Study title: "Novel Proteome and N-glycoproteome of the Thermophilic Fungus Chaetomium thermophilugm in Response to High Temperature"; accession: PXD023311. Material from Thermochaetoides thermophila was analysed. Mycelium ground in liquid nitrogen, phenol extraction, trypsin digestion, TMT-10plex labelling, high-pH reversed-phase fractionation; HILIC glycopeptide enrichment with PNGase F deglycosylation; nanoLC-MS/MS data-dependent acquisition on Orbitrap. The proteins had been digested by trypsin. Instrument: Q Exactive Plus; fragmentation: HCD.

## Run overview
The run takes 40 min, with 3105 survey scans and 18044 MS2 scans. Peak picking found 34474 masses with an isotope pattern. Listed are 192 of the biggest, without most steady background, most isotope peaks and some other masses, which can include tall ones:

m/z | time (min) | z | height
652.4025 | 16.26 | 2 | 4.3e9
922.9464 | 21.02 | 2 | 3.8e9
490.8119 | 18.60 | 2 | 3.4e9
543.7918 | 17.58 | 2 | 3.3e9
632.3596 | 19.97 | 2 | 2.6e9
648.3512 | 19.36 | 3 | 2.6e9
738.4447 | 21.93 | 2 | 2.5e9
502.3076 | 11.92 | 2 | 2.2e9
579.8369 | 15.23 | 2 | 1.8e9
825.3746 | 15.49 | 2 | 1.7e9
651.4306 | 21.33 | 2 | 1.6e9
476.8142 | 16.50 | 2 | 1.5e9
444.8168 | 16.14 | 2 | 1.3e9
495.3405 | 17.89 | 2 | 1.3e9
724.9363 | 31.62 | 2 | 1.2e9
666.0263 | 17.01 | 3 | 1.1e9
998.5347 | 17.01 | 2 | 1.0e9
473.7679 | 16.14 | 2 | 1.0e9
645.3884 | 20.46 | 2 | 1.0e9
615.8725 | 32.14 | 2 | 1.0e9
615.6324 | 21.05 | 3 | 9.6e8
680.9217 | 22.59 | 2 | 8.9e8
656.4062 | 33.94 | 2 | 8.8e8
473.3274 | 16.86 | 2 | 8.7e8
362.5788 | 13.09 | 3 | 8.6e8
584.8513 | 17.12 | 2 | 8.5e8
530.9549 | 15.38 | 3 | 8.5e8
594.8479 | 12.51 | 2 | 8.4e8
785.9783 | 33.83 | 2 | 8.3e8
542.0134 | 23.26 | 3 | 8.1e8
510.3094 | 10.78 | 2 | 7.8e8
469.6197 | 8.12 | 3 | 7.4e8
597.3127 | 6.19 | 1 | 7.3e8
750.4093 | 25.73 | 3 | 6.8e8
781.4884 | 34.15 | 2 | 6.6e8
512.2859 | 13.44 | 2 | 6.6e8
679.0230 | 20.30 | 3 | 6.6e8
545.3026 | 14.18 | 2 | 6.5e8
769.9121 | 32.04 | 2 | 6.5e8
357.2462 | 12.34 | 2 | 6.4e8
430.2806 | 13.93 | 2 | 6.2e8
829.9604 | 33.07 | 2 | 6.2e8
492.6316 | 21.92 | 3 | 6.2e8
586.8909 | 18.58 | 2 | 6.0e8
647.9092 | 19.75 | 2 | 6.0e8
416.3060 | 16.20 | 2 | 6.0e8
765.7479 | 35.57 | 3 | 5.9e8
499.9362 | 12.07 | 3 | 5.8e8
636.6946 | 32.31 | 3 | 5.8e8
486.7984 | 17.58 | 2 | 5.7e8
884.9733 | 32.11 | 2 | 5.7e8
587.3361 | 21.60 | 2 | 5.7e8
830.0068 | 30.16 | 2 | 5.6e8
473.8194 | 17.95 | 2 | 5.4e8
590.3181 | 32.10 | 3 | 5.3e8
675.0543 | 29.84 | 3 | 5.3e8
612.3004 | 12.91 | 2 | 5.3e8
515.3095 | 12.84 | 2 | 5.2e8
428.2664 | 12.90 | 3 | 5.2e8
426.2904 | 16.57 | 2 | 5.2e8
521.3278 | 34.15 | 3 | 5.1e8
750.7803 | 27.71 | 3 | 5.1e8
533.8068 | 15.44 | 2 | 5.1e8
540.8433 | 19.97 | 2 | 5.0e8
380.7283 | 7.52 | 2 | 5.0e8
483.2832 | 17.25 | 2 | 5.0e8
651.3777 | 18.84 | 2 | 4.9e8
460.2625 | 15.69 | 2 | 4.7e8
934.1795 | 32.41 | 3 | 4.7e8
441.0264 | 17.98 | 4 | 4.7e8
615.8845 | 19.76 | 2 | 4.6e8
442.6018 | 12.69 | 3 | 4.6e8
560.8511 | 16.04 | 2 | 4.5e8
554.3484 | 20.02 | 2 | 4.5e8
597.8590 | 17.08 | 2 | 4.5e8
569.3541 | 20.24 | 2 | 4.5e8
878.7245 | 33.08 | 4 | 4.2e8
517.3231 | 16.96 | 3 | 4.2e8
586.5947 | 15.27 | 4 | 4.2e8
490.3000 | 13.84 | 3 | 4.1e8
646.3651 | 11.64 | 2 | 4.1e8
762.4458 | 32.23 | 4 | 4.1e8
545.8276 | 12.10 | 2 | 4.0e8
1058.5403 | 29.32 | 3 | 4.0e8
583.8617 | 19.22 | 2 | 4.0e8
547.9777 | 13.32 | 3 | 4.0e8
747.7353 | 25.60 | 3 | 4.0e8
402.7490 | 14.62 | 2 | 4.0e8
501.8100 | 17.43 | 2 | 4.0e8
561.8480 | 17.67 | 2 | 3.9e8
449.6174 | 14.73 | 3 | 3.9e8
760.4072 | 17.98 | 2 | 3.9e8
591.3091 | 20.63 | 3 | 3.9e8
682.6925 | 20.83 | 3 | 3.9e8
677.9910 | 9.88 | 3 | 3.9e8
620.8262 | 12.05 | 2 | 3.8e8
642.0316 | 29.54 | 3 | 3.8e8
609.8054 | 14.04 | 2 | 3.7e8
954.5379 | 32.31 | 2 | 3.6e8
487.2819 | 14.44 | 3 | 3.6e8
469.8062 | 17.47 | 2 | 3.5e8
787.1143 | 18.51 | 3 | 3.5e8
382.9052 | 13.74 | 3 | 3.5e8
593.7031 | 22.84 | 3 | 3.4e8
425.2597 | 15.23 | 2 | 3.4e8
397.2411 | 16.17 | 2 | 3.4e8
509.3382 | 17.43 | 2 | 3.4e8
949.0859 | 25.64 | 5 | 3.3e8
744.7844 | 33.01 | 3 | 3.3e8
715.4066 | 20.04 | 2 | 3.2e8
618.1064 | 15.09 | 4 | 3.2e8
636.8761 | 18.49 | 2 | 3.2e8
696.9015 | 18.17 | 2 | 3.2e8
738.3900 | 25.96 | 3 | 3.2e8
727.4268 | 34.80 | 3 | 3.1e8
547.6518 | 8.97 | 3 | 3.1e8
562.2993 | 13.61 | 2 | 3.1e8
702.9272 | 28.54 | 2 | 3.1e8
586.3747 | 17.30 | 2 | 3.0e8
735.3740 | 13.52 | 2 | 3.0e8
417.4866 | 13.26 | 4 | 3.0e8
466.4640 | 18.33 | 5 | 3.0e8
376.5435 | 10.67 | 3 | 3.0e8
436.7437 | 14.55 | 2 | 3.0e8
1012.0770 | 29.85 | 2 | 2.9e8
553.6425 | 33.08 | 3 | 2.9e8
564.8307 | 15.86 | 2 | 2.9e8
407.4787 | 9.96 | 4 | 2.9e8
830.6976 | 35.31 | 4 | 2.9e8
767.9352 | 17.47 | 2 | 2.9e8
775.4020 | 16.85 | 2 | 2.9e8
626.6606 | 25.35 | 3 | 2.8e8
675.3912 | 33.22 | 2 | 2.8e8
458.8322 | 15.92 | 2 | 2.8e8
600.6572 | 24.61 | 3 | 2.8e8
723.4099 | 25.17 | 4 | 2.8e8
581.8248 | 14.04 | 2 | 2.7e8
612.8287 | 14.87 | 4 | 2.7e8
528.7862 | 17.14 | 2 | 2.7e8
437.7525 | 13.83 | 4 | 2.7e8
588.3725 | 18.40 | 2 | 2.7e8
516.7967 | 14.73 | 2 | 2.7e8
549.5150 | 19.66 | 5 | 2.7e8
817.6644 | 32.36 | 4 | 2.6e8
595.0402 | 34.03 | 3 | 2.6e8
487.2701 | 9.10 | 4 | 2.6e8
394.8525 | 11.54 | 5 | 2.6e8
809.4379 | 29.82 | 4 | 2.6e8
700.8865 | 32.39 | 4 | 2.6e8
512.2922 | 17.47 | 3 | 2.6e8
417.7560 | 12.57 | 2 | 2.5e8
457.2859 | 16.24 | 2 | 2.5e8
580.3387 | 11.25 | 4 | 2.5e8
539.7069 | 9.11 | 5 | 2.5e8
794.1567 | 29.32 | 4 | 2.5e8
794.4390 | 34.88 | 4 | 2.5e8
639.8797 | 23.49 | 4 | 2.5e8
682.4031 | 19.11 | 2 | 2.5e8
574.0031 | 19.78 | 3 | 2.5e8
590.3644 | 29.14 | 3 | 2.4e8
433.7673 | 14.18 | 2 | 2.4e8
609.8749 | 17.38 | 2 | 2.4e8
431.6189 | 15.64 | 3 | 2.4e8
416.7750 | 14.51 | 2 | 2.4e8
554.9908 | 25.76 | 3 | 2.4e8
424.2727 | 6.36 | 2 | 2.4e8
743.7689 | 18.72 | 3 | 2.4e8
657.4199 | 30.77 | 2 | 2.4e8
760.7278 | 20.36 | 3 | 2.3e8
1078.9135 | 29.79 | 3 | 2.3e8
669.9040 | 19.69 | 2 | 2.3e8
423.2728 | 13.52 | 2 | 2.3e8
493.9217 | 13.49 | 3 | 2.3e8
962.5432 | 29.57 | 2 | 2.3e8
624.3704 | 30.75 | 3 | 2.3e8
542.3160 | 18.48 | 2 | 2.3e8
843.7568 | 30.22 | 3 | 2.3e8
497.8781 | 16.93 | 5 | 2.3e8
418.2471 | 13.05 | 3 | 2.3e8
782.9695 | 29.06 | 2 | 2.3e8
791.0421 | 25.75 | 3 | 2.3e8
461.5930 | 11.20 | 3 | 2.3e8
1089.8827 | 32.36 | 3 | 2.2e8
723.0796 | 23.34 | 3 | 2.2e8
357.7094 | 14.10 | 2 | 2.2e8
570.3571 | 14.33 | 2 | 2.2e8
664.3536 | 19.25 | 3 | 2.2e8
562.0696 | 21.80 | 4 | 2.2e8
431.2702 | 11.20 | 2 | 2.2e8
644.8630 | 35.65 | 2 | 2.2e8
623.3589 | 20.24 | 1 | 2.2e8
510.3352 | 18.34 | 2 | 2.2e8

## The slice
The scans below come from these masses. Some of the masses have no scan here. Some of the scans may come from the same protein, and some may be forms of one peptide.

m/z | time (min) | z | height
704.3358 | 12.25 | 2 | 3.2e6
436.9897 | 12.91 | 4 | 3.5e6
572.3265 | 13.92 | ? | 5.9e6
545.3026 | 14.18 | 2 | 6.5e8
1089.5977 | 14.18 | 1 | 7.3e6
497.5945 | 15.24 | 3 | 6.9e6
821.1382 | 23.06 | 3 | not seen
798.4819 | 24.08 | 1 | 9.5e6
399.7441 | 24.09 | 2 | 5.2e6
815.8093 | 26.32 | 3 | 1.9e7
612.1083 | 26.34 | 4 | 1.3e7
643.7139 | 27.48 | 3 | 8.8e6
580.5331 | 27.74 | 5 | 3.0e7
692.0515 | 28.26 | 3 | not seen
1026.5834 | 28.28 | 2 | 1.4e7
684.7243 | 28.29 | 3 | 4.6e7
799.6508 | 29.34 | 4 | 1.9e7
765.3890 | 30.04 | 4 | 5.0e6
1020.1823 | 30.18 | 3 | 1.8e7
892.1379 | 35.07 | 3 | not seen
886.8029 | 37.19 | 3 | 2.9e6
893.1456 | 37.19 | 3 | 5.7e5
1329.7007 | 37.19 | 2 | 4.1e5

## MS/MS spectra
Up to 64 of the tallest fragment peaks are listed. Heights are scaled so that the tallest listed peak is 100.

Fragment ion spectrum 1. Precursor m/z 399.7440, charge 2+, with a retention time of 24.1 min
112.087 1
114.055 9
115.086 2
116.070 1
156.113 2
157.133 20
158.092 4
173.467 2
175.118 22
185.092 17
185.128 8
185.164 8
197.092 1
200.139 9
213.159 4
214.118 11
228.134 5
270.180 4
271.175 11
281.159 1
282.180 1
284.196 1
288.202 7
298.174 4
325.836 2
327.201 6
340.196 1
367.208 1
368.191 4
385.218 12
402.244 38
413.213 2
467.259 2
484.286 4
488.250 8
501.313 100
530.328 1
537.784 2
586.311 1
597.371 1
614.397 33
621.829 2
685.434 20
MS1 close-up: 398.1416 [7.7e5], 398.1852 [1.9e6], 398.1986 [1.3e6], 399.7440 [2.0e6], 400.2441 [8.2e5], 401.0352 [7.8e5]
Sequence: [Acetyl]-AALVNIR, 0.99
Source protein: Eukaryotic translation initiation factor 5-like protein (CTHT_0024540, G0S5E7, Chaetomium thermophilum)
Marked peaks: y1 at 175.12; y2 at 288.20; y3 at 402.24; y4 at 501.31; y5 at 614.40; y6 at 685.43; b1 at 114.06; b2 at 185.09; b3 at 298.17; y1-NH3 at 158.09; y2-NH3 at 271.18; y3-NH3 at 385.22; y4-NH3 at 484.29; y5-NH3 at 597.37; a3 at 270.18; internal AL-CO at 157.13; internal AL at 185.13; internal LV-CO at 185.16; internal NI-CO at 200.14; internal LV at 213.16; internal VN at 214.12; internal NI at 228.13; internal ALV at 284.20; internal LVN at 327.20; imm R-NH3 at 112.09

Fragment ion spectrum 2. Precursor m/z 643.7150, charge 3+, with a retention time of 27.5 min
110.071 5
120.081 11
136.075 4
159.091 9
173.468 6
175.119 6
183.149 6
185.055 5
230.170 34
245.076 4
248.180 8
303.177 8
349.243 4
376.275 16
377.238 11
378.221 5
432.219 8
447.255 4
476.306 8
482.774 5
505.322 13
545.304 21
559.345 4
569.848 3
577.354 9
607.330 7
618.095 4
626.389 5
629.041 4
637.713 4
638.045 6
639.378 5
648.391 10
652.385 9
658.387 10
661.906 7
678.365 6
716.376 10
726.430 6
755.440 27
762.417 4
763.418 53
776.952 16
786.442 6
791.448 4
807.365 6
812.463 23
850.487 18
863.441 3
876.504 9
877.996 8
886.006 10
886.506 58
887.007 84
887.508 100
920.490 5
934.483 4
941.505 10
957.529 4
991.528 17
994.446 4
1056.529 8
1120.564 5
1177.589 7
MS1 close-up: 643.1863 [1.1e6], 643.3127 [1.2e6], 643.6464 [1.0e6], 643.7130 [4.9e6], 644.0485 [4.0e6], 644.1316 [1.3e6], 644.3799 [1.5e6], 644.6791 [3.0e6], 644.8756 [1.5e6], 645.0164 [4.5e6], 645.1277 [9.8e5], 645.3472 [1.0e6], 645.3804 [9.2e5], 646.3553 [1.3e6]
Sequence: [TMT6plex]-FTEAIEK[TMT6plex]FEK[TMT6plex], 0.99
Source protein: Mitochondrial import receptor subunit-like protein (CTHT_0062880, G0SE88, Chaetomium thermophilum)
Marked peaks: y1 at 376.28; y2 at 505.32; y3 at 652.39; y5^2 at 569.85; y6^2 at 626.39; y7^2 at 661.91; y8^2 at 726.43; y9^2 at 776.95; b1 at 377.24; b3 at 607.33; b4 at 678.37; b5 at 791.45; b6 at 920.49; b7^2 at 639.38; a1 at 349.24; p-H2O^3 at 637.71; p-NH3^3 at 638.05; imm F at 120.08; cleaved tag at 230.17

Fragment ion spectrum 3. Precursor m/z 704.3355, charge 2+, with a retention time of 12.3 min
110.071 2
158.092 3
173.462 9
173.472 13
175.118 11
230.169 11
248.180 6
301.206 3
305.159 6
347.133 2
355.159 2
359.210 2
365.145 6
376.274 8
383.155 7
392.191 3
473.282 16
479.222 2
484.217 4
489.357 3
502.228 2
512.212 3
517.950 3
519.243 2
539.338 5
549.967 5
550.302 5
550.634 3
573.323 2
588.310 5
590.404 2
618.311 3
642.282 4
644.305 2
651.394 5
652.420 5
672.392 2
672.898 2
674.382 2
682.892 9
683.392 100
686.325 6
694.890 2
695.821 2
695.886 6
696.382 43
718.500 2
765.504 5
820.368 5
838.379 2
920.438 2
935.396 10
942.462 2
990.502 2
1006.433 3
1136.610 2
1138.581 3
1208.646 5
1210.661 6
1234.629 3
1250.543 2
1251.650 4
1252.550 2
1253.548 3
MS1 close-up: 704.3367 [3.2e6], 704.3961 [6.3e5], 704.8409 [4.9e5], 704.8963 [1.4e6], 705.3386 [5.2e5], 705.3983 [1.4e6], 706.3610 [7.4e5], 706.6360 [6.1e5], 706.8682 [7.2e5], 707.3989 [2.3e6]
Sequence: [TMT6plex]-AMGESDDALNR, 0.90
Source protein: 40S ribosomal protein S21-like protein (CTHT_0074200, G0SI21, Chaetomium thermophilum)
Marked peaks: y1 at 175.12; y4 at 473.28; y5 at 588.31; b1 at 301.21; b4 at 618.31; b6 at 820.37; b7 at 935.40; b8 at 1006.43; y1-NH3 at 158.09; p-NH3^2 at 695.82; cleaved tag at 230.17

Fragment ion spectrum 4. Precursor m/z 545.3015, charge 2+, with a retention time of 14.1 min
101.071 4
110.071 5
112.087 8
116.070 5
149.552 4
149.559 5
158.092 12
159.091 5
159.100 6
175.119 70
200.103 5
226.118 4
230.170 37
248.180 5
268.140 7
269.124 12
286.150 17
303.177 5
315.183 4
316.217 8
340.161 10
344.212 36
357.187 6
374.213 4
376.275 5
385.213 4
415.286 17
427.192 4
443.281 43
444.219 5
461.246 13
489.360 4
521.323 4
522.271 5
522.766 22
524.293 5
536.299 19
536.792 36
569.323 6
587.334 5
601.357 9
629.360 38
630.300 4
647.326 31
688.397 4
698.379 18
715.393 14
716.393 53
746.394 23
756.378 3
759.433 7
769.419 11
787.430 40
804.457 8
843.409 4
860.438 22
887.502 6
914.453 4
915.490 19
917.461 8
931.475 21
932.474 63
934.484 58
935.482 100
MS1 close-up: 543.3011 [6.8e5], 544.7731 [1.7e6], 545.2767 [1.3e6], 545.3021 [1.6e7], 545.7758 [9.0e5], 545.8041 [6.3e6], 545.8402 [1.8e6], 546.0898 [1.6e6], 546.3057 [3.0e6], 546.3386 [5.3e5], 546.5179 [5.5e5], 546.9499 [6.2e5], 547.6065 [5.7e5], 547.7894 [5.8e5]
Sequence: [TMT6plex]-NVWSAQR, 0.99
Source protein: 40S ribosomal protein S21-like protein (CTHT_0074200, G0SI21, Chaetomium thermophilum)
Marked peaks: y1 at 175.12; y2 at 303.18; y3 at 374.21; y4 at 461.25; y5 at 647.33; y6 at 746.39; b1 at 344.21; b2 at 443.28; b3 at 629.36; b4 at 716.39; b5 at 787.43; b6 at 915.49; y1-NH3 at 158.09; y2-NH3 at 286.15; y3-NH3 at 357.19; y4-NH3 at 444.22; y5-NH3 at 630.30; b4-H2O at 698.38; b5-H2O at 769.42; a1 at 316.22; a2 at 415.29; a4 at 688.40; a5 at 759.43; p-H2O^2 at 536.30; p-NH3^2 at 536.79; internal AQ at 200.10; imm Q at 101.07; imm R-NH3 at 112.09; imm W at 159.09; cleaved tag at 230.17

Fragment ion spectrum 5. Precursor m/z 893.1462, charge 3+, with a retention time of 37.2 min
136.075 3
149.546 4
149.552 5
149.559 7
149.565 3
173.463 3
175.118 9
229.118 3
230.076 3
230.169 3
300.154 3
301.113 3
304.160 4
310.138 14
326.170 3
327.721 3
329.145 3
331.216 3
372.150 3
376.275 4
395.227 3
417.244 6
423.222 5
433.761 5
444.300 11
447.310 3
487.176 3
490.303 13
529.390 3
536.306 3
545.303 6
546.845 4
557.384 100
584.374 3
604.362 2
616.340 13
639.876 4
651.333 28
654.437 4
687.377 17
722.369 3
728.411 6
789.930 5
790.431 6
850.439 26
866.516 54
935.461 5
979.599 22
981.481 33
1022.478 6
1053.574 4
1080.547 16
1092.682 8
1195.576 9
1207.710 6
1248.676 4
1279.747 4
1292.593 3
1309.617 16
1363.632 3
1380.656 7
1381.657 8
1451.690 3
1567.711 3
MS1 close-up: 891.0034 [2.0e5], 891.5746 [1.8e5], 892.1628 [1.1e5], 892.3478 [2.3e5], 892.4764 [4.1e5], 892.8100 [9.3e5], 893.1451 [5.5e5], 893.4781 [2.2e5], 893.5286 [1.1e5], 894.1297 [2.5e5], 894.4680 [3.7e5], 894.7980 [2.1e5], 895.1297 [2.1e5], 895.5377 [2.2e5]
Sequence: [TMT6plex]-TLLPPDILDAANDVM[Oxidation]YAAQLER picked at isotope +3, 0.90
Source protein: N(6)-L-threonylcarbamoyladenine synthase (CTHT_0059790, G0SEV0, Chaetomium thermophilum)
Marked peaks: y1 at 175.12; y2 at 304.16; y3 at 417.24; y4 at 545.30; y5 at 616.34; y6 at 687.38; y7 at 850.44; b1 at 331.22; b2 at 444.30; b3 at 557.38; b4 at 654.44; b6 at 866.52; b7 at 979.60; b8 at 1092.68; b9 at 1207.71; a3 at 529.39; internal DI at 229.12; internal ND at 230.08; internal LDA at 300.15; internal AND at 301.11; internal PPD at 310.14; internal PDI at 326.17; internal NDV at 329.15; internal DAAN at 372.15; internal LPPD at 423.22; internal PPDIL at 536.31; internal PPDILD at 651.33; imm Y at 136.08; cleaved tag at 230.17

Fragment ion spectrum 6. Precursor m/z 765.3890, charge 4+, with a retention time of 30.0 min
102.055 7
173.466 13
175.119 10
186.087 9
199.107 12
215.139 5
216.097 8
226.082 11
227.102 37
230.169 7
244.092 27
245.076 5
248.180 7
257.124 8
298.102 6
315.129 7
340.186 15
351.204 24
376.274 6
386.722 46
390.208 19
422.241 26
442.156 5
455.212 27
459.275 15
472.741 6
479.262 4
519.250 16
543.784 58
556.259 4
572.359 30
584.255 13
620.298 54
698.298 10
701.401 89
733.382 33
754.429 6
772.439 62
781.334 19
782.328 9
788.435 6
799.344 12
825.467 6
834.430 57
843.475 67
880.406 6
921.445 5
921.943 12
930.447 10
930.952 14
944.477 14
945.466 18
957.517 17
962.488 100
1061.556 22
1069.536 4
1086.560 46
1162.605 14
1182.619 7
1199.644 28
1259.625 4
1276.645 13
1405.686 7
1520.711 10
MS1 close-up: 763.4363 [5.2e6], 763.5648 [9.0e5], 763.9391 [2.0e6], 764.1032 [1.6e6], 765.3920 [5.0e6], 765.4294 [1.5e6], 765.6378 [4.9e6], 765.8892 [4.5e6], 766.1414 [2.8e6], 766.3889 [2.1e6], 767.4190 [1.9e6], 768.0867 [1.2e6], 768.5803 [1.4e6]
Sequence: [TMT6plex]-AASIEAANELPEIDENTVQTLTESQR, 0.99
Source protein: Mitochondrial import receptor subunit-like protein (CTHT_0062880, G0SE88, Chaetomium thermophilum)
Marked peaks: y1 at 175.12; y3 at 390.21; y4 at 519.25; y5 at 620.30; y6 at 733.38; y7 at 834.43; y8 at 962.49; y9 at 1061.56; y10 at 1162.61; y11 at 1276.65; y12 at 1405.69; y13 at 1520.71; y16^2 at 930.45; b3 at 459.28; b4 at 572.36; b5 at 701.40; b6 at 772.44; b7 at 843.48; b8 at 957.52; b9 at 1086.56; b10 at 1199.64; y8-H2O at 944.48; y8-NH3 at 945.47; y8-H2O^2 at 472.74; y11-NH3 at 1259.63; y16-H2O^2 at 921.45; y16-NH3^2 at 921.94; b6-H2O at 754.43; b7-H2O at 825.47; b9-NH3 at 1069.54; b10-NH3 at 1182.62; internal AN at 186.09; internal PE-CO at 199.11; internal TL at 215.14; internal NT at 216.10; internal NE-H2O at 226.08; internal PE at 227.10; internal NE at 244.09; internal DE at 245.08; internal AAN at 257.12; internal ANE at 315.13; internal ELP at 340.19; internal PEID at 455.21; internal PEIDE at 584.26; internal PEIDEN at 698.30; imm E at 102.06; cleaved tag at 230.17; y16^2 isotope at 930.95

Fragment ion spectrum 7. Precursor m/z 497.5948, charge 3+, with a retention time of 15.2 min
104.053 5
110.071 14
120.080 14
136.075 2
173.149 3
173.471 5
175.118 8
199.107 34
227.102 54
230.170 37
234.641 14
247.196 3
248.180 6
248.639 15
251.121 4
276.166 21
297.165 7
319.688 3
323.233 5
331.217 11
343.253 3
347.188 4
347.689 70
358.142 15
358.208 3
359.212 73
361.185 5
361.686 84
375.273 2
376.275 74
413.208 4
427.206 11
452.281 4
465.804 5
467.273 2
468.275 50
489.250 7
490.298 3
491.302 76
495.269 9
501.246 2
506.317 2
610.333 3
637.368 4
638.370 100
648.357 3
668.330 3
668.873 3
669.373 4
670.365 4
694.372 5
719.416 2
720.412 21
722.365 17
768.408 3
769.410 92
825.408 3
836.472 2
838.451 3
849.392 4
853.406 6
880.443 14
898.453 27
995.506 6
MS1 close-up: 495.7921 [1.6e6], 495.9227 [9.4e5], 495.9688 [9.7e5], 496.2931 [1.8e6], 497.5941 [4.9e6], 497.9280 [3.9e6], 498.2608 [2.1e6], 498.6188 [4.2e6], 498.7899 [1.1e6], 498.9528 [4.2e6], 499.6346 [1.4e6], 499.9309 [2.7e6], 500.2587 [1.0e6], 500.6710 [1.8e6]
Sequence: [TMT6plex]-EHPEMFDK[TMT6plex], 0.99
Source protein: Eukaryotic translation initiation factor 5-like protein (CTHT_0024540, G0S5E7, Chaetomium thermophilum)
Marked peaks: y1 at 376.28; y2 at 491.30; y3 at 638.37; y3^2 at 319.69; y4 at 769.41; y5 at 898.45; y6 at 995.51; b1 at 359.21; b2^2 at 248.64; b3^2 at 297.17; b4 at 722.37; b4^2 at 361.69; b5 at 853.41; b5^2 at 427.21; y5-H2O at 880.44; y6-H2O^2 at 489.25; a1 at 331.22; a2 at 468.28; a4 at 694.37; a5 at 825.41; internal PE-CO at 199.11; internal PE at 227.10; internal PEM at 358.14; imm M at 104.05; imm H at 110.07; imm F at 120.08; cleaved tag at 230.17

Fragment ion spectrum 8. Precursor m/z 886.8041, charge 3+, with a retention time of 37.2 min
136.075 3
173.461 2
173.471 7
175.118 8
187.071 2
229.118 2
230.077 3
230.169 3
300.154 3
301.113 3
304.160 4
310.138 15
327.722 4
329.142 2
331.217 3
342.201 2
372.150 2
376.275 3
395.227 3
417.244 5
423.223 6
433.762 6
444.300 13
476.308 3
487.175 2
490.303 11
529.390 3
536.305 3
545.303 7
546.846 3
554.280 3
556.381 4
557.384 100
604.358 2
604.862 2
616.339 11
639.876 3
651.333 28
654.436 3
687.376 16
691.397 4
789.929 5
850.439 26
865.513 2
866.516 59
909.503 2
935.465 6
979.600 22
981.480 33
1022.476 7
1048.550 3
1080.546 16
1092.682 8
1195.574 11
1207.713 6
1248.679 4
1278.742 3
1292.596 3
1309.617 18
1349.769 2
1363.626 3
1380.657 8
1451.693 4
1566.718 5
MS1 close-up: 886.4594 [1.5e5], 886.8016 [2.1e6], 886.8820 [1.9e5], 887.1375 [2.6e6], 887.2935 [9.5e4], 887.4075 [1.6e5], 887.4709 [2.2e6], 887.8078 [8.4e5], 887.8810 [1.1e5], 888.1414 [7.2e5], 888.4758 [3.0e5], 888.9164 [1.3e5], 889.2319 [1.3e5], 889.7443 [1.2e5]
Sequence: [TMT6plex]-TLLPPDILDAANDVMYAAQLER, 0.99
Source protein: N(6)-L-threonylcarbamoyladenine synthase (CTHT_0059790, G0SEV0, Chaetomium thermophilum)
Marked peaks: y1 at 175.12; y2 at 304.16; y3 at 417.24; y4 at 545.30; y5 at 616.34; y6 at 687.38; y7 at 850.44; y8 at 981.48; y9 at 1080.55; y10 at 1195.57; y11 at 1309.62; y12 at 1380.66; y13 at 1451.69; y14 at 1566.72; b1 at 331.22; b2 at 444.30; b3 at 557.38; b4 at 654.44; b6 at 866.52; b7 at 979.60; b8 at 1092.68; b9 at 1207.71; b10 at 1278.74; y11-NH3 at 1292.60; y12-NH3 at 1363.63; a3 at 529.39; internal DA at 187.07; internal DI at 229.12; internal ND at 230.08; internal LDA at 300.15; internal AND at 301.11; internal PPD at 310.14; internal NDV at 329.14; internal DIL at 342.20; internal DAAN at 372.15; internal LPPD at 423.22; internal PPDIL at 536.31; internal PDILD at 554.28; internal PPDILD at 651.33; imm Y at 136.08; cleaved tag at 230.17

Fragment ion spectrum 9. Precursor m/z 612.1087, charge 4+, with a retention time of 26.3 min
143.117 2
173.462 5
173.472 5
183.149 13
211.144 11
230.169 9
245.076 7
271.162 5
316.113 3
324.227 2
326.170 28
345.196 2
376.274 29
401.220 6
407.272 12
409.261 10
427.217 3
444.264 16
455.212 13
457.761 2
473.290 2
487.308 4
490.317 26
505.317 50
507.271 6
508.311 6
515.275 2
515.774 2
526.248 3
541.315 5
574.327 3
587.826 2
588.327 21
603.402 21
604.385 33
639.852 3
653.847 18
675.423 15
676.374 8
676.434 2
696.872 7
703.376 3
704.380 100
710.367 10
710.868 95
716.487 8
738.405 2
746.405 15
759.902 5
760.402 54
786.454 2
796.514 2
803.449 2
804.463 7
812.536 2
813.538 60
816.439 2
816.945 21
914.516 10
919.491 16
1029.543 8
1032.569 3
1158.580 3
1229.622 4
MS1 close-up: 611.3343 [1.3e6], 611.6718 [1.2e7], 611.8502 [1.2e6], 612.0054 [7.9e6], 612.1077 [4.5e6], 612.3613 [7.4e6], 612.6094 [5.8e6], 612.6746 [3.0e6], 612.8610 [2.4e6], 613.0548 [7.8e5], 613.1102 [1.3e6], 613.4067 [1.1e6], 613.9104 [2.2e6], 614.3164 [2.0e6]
Sequence: [TMT6plex]-ETK[TMT6plex]PTC[Carbamidomethyl]MNVLPLINK[TMT6plex], 0.99
Source protein: Mitochondrial import receptor subunit-like protein (CTHT_0062880, G0SE88, Chaetomium thermophilum)
Marked peaks: y1 at 376.27; y2 at 490.32; y3 at 603.40; y4 at 716.49; y5 at 813.54; y5^2 at 407.27; b3^2 at 409.26; b5^2 at 508.31; b6^2 at 588.33; b7^2 at 653.85; b8^2 at 710.87; b9^2 at 760.40; b10^2 at 816.95; y2-NH3 at 473.29; y5-NH3 at 796.51; internal LP-CO at 183.15; internal LP at 211.14; internal LPL at 324.23; cleaved tag at 230.17
Further peaks fit a co-eluting peptide: [TMT6plex]-DVPYPLDEAVEK[TMT6plex]/3 at m/z 611.67, with b2 at 444.26; y2 at 505.32; b3 at 541.32; y3 at 604.39; y4 at 675.42; b4 at 704.38; y5 at 804.46; b6 at 914.52; y6 at 919.49; b7 at 1029.54; y7 at 1032.57; b8 at 1158.58; b9 at 1229.62

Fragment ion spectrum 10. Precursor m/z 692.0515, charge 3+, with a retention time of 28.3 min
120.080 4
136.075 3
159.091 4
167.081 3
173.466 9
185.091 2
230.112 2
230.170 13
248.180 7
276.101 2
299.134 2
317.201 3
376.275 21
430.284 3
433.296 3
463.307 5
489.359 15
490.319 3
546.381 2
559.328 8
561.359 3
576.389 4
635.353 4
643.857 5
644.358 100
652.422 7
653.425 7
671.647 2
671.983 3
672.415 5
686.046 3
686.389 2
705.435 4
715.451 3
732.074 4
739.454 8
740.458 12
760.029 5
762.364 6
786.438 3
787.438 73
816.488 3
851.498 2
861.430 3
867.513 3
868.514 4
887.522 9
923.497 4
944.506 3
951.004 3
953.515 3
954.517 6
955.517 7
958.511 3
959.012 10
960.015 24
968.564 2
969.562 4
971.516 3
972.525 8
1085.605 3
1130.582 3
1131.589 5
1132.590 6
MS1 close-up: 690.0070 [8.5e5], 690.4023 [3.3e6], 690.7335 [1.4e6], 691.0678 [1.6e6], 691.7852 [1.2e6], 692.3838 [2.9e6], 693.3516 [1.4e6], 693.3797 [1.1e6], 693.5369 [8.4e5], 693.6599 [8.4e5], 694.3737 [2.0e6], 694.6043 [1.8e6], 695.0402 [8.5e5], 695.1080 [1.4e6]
Sequence: unidentified

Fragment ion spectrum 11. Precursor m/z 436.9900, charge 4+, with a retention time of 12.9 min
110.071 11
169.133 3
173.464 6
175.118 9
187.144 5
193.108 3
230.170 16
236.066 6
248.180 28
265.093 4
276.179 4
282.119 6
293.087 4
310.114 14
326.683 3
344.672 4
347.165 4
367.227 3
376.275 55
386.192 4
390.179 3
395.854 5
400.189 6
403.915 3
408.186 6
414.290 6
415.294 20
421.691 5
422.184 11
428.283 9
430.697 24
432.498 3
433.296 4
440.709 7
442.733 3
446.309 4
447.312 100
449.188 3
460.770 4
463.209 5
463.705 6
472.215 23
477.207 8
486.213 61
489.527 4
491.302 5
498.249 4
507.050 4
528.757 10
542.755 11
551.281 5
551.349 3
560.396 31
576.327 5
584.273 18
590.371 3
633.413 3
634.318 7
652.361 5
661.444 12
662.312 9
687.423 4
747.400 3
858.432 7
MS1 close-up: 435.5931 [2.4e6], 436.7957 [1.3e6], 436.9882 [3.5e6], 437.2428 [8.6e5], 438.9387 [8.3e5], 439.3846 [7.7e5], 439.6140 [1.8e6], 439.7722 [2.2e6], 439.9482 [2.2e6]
Sequence: [TMT6plex]-DH[Carbamidomethyl]GSC[Carbamidomethyl]QITIAK[TMT6plex], 0.60; else [TMT6plex]-D[Carbamidomethyl]HGSC[Carbamidomethyl]QITIAK[TMT6plex], 0.15
Source protein: 40S ribosomal protein S21-like protein (CTHT_0074200, G0SI21, Chaetomium thermophilum), if the peptide is right
Marked peaks, taking the likeliest candidate: y1 at 376.28; y2 at 447.31; y3 at 560.40; y4 at 661.44; b5^2 at 422.18; b6^2 at 486.21; b7^2 at 542.76; b6-H2O^2 at 477.21; b8-H2O^2 at 584.27; imm H at 110.07; cleaved tag at 230.17

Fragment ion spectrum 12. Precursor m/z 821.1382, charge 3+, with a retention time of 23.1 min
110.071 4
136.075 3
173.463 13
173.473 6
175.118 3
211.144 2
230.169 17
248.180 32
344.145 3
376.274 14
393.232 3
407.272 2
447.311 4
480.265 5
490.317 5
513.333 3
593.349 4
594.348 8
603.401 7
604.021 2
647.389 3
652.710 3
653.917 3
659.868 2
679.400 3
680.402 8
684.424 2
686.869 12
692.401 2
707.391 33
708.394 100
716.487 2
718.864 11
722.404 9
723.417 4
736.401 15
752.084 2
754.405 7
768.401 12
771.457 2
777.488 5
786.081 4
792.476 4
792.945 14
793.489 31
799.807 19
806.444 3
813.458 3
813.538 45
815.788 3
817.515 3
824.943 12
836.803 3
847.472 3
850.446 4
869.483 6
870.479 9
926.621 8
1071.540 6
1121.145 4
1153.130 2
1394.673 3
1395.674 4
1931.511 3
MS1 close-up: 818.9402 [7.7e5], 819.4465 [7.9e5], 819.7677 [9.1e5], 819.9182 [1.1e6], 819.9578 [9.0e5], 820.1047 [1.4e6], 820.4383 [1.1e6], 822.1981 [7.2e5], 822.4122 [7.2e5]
Against scan 9, the neutral mass is about 15.99 Da heavier. The peaks in common include scan 9's y1, y2, y3, y4, y5 and y5^2. Shifted by that mass, divided by the ion's charge: scan 9's b8^2 to 718.86, b9^2 to 768.40, b10^2 to 824.94.
Sequence: [TMT6plex]-ETK[TMT6plex]PTC[Carbamidomethyl]M[Oxidation]NVLPLINK[TMT6plex], 0.99
Source protein: Mitochondrial import receptor subunit-like protein (CTHT_0062880, G0SE88, Chaetomium thermophilum)
Marked peaks: y1 at 376.27; y2 at 490.32; y3 at 603.40; y4 at 716.49; y5 at 813.54; y5^2 at 407.27; y6 at 926.62; b3 at 817.52; b8^2 at 718.86; b9^2 at 768.40; b10^2 at 824.94; p-CH4SO^3 at 799.81; cleaved tag at 230.17

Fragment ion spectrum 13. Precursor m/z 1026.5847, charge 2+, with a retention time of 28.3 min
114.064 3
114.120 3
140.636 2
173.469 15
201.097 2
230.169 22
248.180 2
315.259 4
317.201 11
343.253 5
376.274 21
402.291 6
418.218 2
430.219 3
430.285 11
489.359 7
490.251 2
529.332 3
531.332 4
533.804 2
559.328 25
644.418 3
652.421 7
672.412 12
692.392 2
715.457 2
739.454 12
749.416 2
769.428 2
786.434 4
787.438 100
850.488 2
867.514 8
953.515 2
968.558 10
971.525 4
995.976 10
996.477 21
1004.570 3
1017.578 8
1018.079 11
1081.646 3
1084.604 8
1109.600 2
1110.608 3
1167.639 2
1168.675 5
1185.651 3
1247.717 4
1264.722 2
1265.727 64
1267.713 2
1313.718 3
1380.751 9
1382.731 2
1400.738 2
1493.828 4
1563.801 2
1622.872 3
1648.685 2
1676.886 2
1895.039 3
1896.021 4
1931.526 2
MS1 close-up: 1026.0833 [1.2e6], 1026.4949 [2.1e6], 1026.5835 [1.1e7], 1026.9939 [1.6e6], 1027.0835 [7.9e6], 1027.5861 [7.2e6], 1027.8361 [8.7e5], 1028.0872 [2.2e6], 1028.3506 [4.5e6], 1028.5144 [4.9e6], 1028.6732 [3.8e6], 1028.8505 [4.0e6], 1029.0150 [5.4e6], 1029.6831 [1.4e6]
Sequence: [TMT6plex]-SIELDPSLTQSYIK[TMT6plex], 0.99
Source protein: Mitochondrial import receptor subunit-like protein (CTHT_0062880, G0SE88, Chaetomium thermophilum)
Marked peaks: y1 at 376.27; y2 at 489.36; y3 at 652.42; y4 at 739.45; y5 at 867.51; y6 at 968.56; y7 at 1081.65; y8 at 1168.68; y9 at 1265.73; y10 at 1380.75; y11 at 1493.83; y12 at 1622.87; b1 at 317.20; b2 at 430.29; b3 at 559.33; b4 at 672.41; b5 at 787.44; b7 at 971.53; b8 at 1084.60; b9 at 1185.65; b10 at 1313.72; b11 at 1400.74; b12 at 1563.80; b13 at 1676.89; y5-NH3 at 850.49; y9-H2O at 1247.72; b5-H2O at 769.43; b7-H2O at 953.52; b9-H2O at 1167.64; b11-H2O at 1382.73; a2 at 402.29; a3 at 531.33; a4 at 644.42; p-H2O^2 at 1017.58; p-NH3^2 at 1018.08; cleaved tag at 230.17

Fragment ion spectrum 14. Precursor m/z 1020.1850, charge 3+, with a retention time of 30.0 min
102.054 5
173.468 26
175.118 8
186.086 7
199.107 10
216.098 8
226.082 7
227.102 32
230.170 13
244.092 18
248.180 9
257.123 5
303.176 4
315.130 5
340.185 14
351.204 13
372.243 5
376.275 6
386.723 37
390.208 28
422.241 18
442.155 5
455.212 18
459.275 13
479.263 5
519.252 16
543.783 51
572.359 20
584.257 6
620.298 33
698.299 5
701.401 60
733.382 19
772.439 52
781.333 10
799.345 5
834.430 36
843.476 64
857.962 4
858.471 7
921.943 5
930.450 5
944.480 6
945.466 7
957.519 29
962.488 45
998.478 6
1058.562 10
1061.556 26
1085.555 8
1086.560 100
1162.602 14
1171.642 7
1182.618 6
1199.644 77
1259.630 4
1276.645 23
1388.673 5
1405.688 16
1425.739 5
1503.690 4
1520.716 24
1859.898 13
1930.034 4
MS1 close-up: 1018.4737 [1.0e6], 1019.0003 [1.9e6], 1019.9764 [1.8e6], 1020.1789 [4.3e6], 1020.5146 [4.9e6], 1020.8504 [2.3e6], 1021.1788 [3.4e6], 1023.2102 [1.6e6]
Same neutral mass as scan 6, in a different charge state and at about the same time. Recurring here: scan 6's y7, y8, y9, y10, y11, y12, y13 and y16^2.
Sequence: [TMT6plex]-AASIEAANELPEIDENTVQTLTESQR, 0.99
Source protein: Mitochondrial import receptor subunit-like protein (CTHT_0062880, G0SE88, Chaetomium thermophilum)
Marked peaks: y1 at 175.12; y2 at 303.18; y3 at 390.21; y4 at 519.25; y5 at 620.30; y6 at 733.38; y7 at 834.43; y8 at 962.49; y9 at 1061.56; y10 at 1162.60; y11 at 1276.65; y12 at 1405.69; y13 at 1520.72; y16 at 1859.90; y16^2 at 930.45; b2 at 372.24; b3 at 459.28; b4 at 572.36; b5 at 701.40; b6 at 772.44; b7 at 843.48; b8 at 957.52; b9 at 1086.56; b10 at 1199.64; b12 at 1425.74; y8-H2O at 944.48; y8-NH3 at 945.47; y11-NH3 at 1259.63; y12-NH3 at 1388.67; y13-NH3 at 1503.69; y16-NH3^2 at 921.94; b10-NH3 at 1182.62; a9 at 1058.56; a10 at 1171.64; internal AN at 186.09; internal PE-CO at 199.11; internal NT at 216.10; internal NE-H2O at 226.08; internal PE at 227.10; internal NE at 244.09; internal AAN at 257.12; internal ANE at 315.13; internal ELP at 340.19; internal PEID at 455.21; internal PEIDE at 584.26; internal PEIDEN at 698.30; imm E at 102.05; cleaved tag at 230.17

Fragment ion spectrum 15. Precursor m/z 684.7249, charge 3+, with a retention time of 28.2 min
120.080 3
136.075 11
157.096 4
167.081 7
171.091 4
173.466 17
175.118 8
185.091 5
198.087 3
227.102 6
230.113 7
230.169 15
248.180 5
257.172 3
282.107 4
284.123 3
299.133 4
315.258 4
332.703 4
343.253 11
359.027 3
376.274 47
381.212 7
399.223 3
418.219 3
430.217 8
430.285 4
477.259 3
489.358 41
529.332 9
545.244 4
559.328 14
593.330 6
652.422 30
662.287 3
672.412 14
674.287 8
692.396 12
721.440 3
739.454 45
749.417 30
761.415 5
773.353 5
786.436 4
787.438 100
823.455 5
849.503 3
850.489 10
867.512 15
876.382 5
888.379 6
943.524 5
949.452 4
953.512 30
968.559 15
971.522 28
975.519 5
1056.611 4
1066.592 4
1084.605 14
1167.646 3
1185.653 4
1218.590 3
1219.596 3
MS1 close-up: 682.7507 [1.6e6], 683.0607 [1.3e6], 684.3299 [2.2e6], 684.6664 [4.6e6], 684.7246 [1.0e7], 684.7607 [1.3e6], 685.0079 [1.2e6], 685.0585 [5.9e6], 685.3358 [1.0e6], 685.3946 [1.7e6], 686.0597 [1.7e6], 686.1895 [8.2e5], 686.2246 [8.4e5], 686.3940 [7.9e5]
The same neutral mass as scan 13, at another charge and at about the same time. The peaks in common include that scan's b8, b9, y1, y2, y3, y4, y5 and y6.
Sequence: [TMT6plex]-SIELDPSLTQSYIK[TMT6plex], 0.99
Source protein: Mitochondrial import receptor subunit-like protein (CTHT_0062880, G0SE88, Chaetomium thermophilum)
Marked peaks: y1 at 376.27; y2 at 489.36; y3 at 652.42; y4 at 739.45; y5 at 867.51; y6 at 968.56; b2 at 430.29; b3 at 559.33; b4 at 672.41; b5 at 787.44; b7 at 971.52; b8 at 1084.61; b9 at 1185.65; y4-H2O at 721.44; y5-H2O at 849.50; y5-NH3 at 850.49; b7-H2O at 953.51; b8-H2O at 1066.59; b9-H2O at 1167.65; a7 at 943.52; a8 at 1056.61; internal PS-CO at 157.10; internal PS-H2O at 167.08; internal PS at 185.09; internal TQ at 230.11; internal PSLT at 399.22; imm Y at 136.08; cleaved tag at 230.17

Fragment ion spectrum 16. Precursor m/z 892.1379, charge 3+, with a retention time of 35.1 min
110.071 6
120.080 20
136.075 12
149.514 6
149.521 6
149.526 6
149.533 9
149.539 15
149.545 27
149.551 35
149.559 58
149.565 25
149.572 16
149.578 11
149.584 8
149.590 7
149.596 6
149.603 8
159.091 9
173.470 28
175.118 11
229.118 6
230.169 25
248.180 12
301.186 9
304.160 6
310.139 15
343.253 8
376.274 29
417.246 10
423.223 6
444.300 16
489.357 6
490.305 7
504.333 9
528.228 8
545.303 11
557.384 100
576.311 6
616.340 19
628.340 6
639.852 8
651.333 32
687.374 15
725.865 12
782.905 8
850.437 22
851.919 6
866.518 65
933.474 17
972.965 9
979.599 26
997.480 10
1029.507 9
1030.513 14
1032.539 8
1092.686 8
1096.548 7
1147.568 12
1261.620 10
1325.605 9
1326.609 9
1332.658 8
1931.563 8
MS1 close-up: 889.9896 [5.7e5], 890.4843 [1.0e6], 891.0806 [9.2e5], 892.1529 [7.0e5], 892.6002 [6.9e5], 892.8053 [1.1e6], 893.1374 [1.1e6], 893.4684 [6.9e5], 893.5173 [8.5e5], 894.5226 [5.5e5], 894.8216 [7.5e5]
Relative to scan 8, this peptide measures about 16.00 Da heavier. Shared peaks include that scan's b8, y1, y2, y3, y4, y5, y6 and y7. Shifted by that mass: that scan's y8 to 997.48, y9 to 1096.55, y11 to 1325.61.
Sequence: [TMT6plex]-TLLPPDILDAANDVM[Oxidation]YAAQLER, 0.99
Source protein: N(6)-L-threonylcarbamoyladenine synthase (CTHT_0059790, G0SEV0, Chaetomium thermophilum)
Marked peaks: y1 at 175.12; y2 at 304.16; y3 at 417.25; y4 at 545.30; y5 at 616.34; y6 at 687.37; y7 at 850.44; y8 at 997.48; y9 at 1096.55; y11 at 1325.61; b2 at 444.30; b3 at 557.38; b6 at 866.52; b7 at 979.60; b8 at 1092.69; y8-CH4SO at 933.47; y9-CH4SO at 1032.54; y10-CH4SO at 1147.57; y11-CH4SO at 1261.62; y12-CH4SO at 1332.66; internal PPD at 310.14; internal LPPD at 423.22; internal PPDILD at 651.33; imm Y at 136.08; cleaved tag at 230.17; y11 isotope at 1326.61

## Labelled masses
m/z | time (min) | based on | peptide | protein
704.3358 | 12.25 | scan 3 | [TMT6plex]-AMGESDDALNR | 40S ribosomal protein S21-like protein (G0SI21)
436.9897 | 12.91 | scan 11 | [TMT6plex]-DH[Carbamidomethyl]GSC[Carbamidomethyl]QITIAK[TMT6plex] (uncertain) | 40S ribosomal protein S21-like protein (G0SI21), if the peptide is right
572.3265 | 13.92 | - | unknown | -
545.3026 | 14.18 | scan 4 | [TMT6plex]-NVWSAQR | 40S ribosomal protein S21-like protein (G0SI21)
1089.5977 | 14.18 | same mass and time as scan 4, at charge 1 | [TMT6plex]-NVWSAQR | 40S ribosomal protein S21-like protein (G0SI21)
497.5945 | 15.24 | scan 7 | [TMT6plex]-EHPEMFDK[TMT6plex] | Eukaryotic translation initiation factor 5-like protein (G0S5E7)
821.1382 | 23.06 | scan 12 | [TMT6plex]-ETK[TMT6plex]PTC[Carbamidomethyl]M[Oxidation]NVLPLINK[TMT6plex] | Mitochondrial import receptor subunit-like protein (G0SE88)
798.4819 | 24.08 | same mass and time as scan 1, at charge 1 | [Acetyl]-AALVNIR | Eukaryotic translation initiation factor 5-like protein (G0S5E7)
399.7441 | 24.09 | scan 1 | [Acetyl]-AALVNIR | Eukaryotic translation initiation factor 5-like protein (G0S5E7)
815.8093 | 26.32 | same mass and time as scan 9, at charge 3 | [TMT6plex]-ETK[TMT6plex]PTC[Carbamidomethyl]MNVLPLINK[TMT6plex] | Mitochondrial import receptor subunit-like protein (G0SE88)
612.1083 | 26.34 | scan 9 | [TMT6plex]-ETK[TMT6plex]PTC[Carbamidomethyl]MNVLPLINK[TMT6plex] | Mitochondrial import receptor subunit-like protein (G0SE88)
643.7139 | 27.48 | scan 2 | [TMT6plex]-FTEAIEK[TMT6plex]FEK[TMT6plex] | Mitochondrial import receptor subunit-like protein (G0SE88)
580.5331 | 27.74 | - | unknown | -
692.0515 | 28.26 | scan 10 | unknown | -
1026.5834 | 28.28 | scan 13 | [TMT6plex]-SIELDPSLTQSYIK[TMT6plex] | Mitochondrial import receptor subunit-like protein (G0SE88)
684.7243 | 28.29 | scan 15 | [TMT6plex]-SIELDPSLTQSYIK[TMT6plex] | Mitochondrial import receptor subunit-like protein (G0SE88)
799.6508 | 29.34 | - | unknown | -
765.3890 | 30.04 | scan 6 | [TMT6plex]-AASIEAANELPEIDENTVQTLTESQR | Mitochondrial import receptor subunit-like protein (G0SE88)
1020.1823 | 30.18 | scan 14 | [TMT6plex]-AASIEAANELPEIDENTVQTLTESQR | Mitochondrial import receptor subunit-like protein (G0SE88)
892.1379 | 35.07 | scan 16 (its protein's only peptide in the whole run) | [TMT6plex]-TLLPPDILDAANDVM[Oxidation]YAAQLER | N(6)-L-threonylcarbamoyladenine synthase (G0SEV0) (rests on one peptide)
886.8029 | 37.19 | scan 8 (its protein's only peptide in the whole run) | [TMT6plex]-TLLPPDILDAANDVMYAAQLER | N(6)-L-threonylcarbamoyladenine synthase (G0SEV0) (rests on one peptide)
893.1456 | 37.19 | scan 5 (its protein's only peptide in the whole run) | [TMT6plex]-TLLPPDILDAANDVM[Oxidation]YAAQLER picked at isotope +3 | N(6)-L-threonylcarbamoyladenine synthase (G0SEV0) (rests on one peptide)
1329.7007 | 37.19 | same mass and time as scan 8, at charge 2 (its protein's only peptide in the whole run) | [TMT6plex]-TLLPPDILDAANDVMYAAQLER | N(6)-L-threonylcarbamoyladenine synthase (G0SEV0) (rests on one peptide)

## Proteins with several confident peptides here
- Scans 1 and 7: 2 peptides of Eukaryotic translation initiation factor 5-like protein (CTHT_0024540, G0S5E7, Chaetomium thermophilum). These scans cover residues 2-8 and 362-369 of its 433 residues.
- Scans 2, 6, 9, 12, 13, 14 and 15: 4 peptides of Mitochondrial import receptor subunit-like protein (CTHT_0062880, G0SE88, Chaetomium thermophilum). These scans cover residues 102-127, 361-374, 487-496 and 503-517 of its 617 residues.
- Scans 3 and 4: 2 peptides of 40S ribosomal protein S21-like protein (CTHT_0074200, G0SI21, Chaetomium thermophilum). These scans cover residues 61-71 and 81-87 of its 98 residues. Scan 11 may belong here too.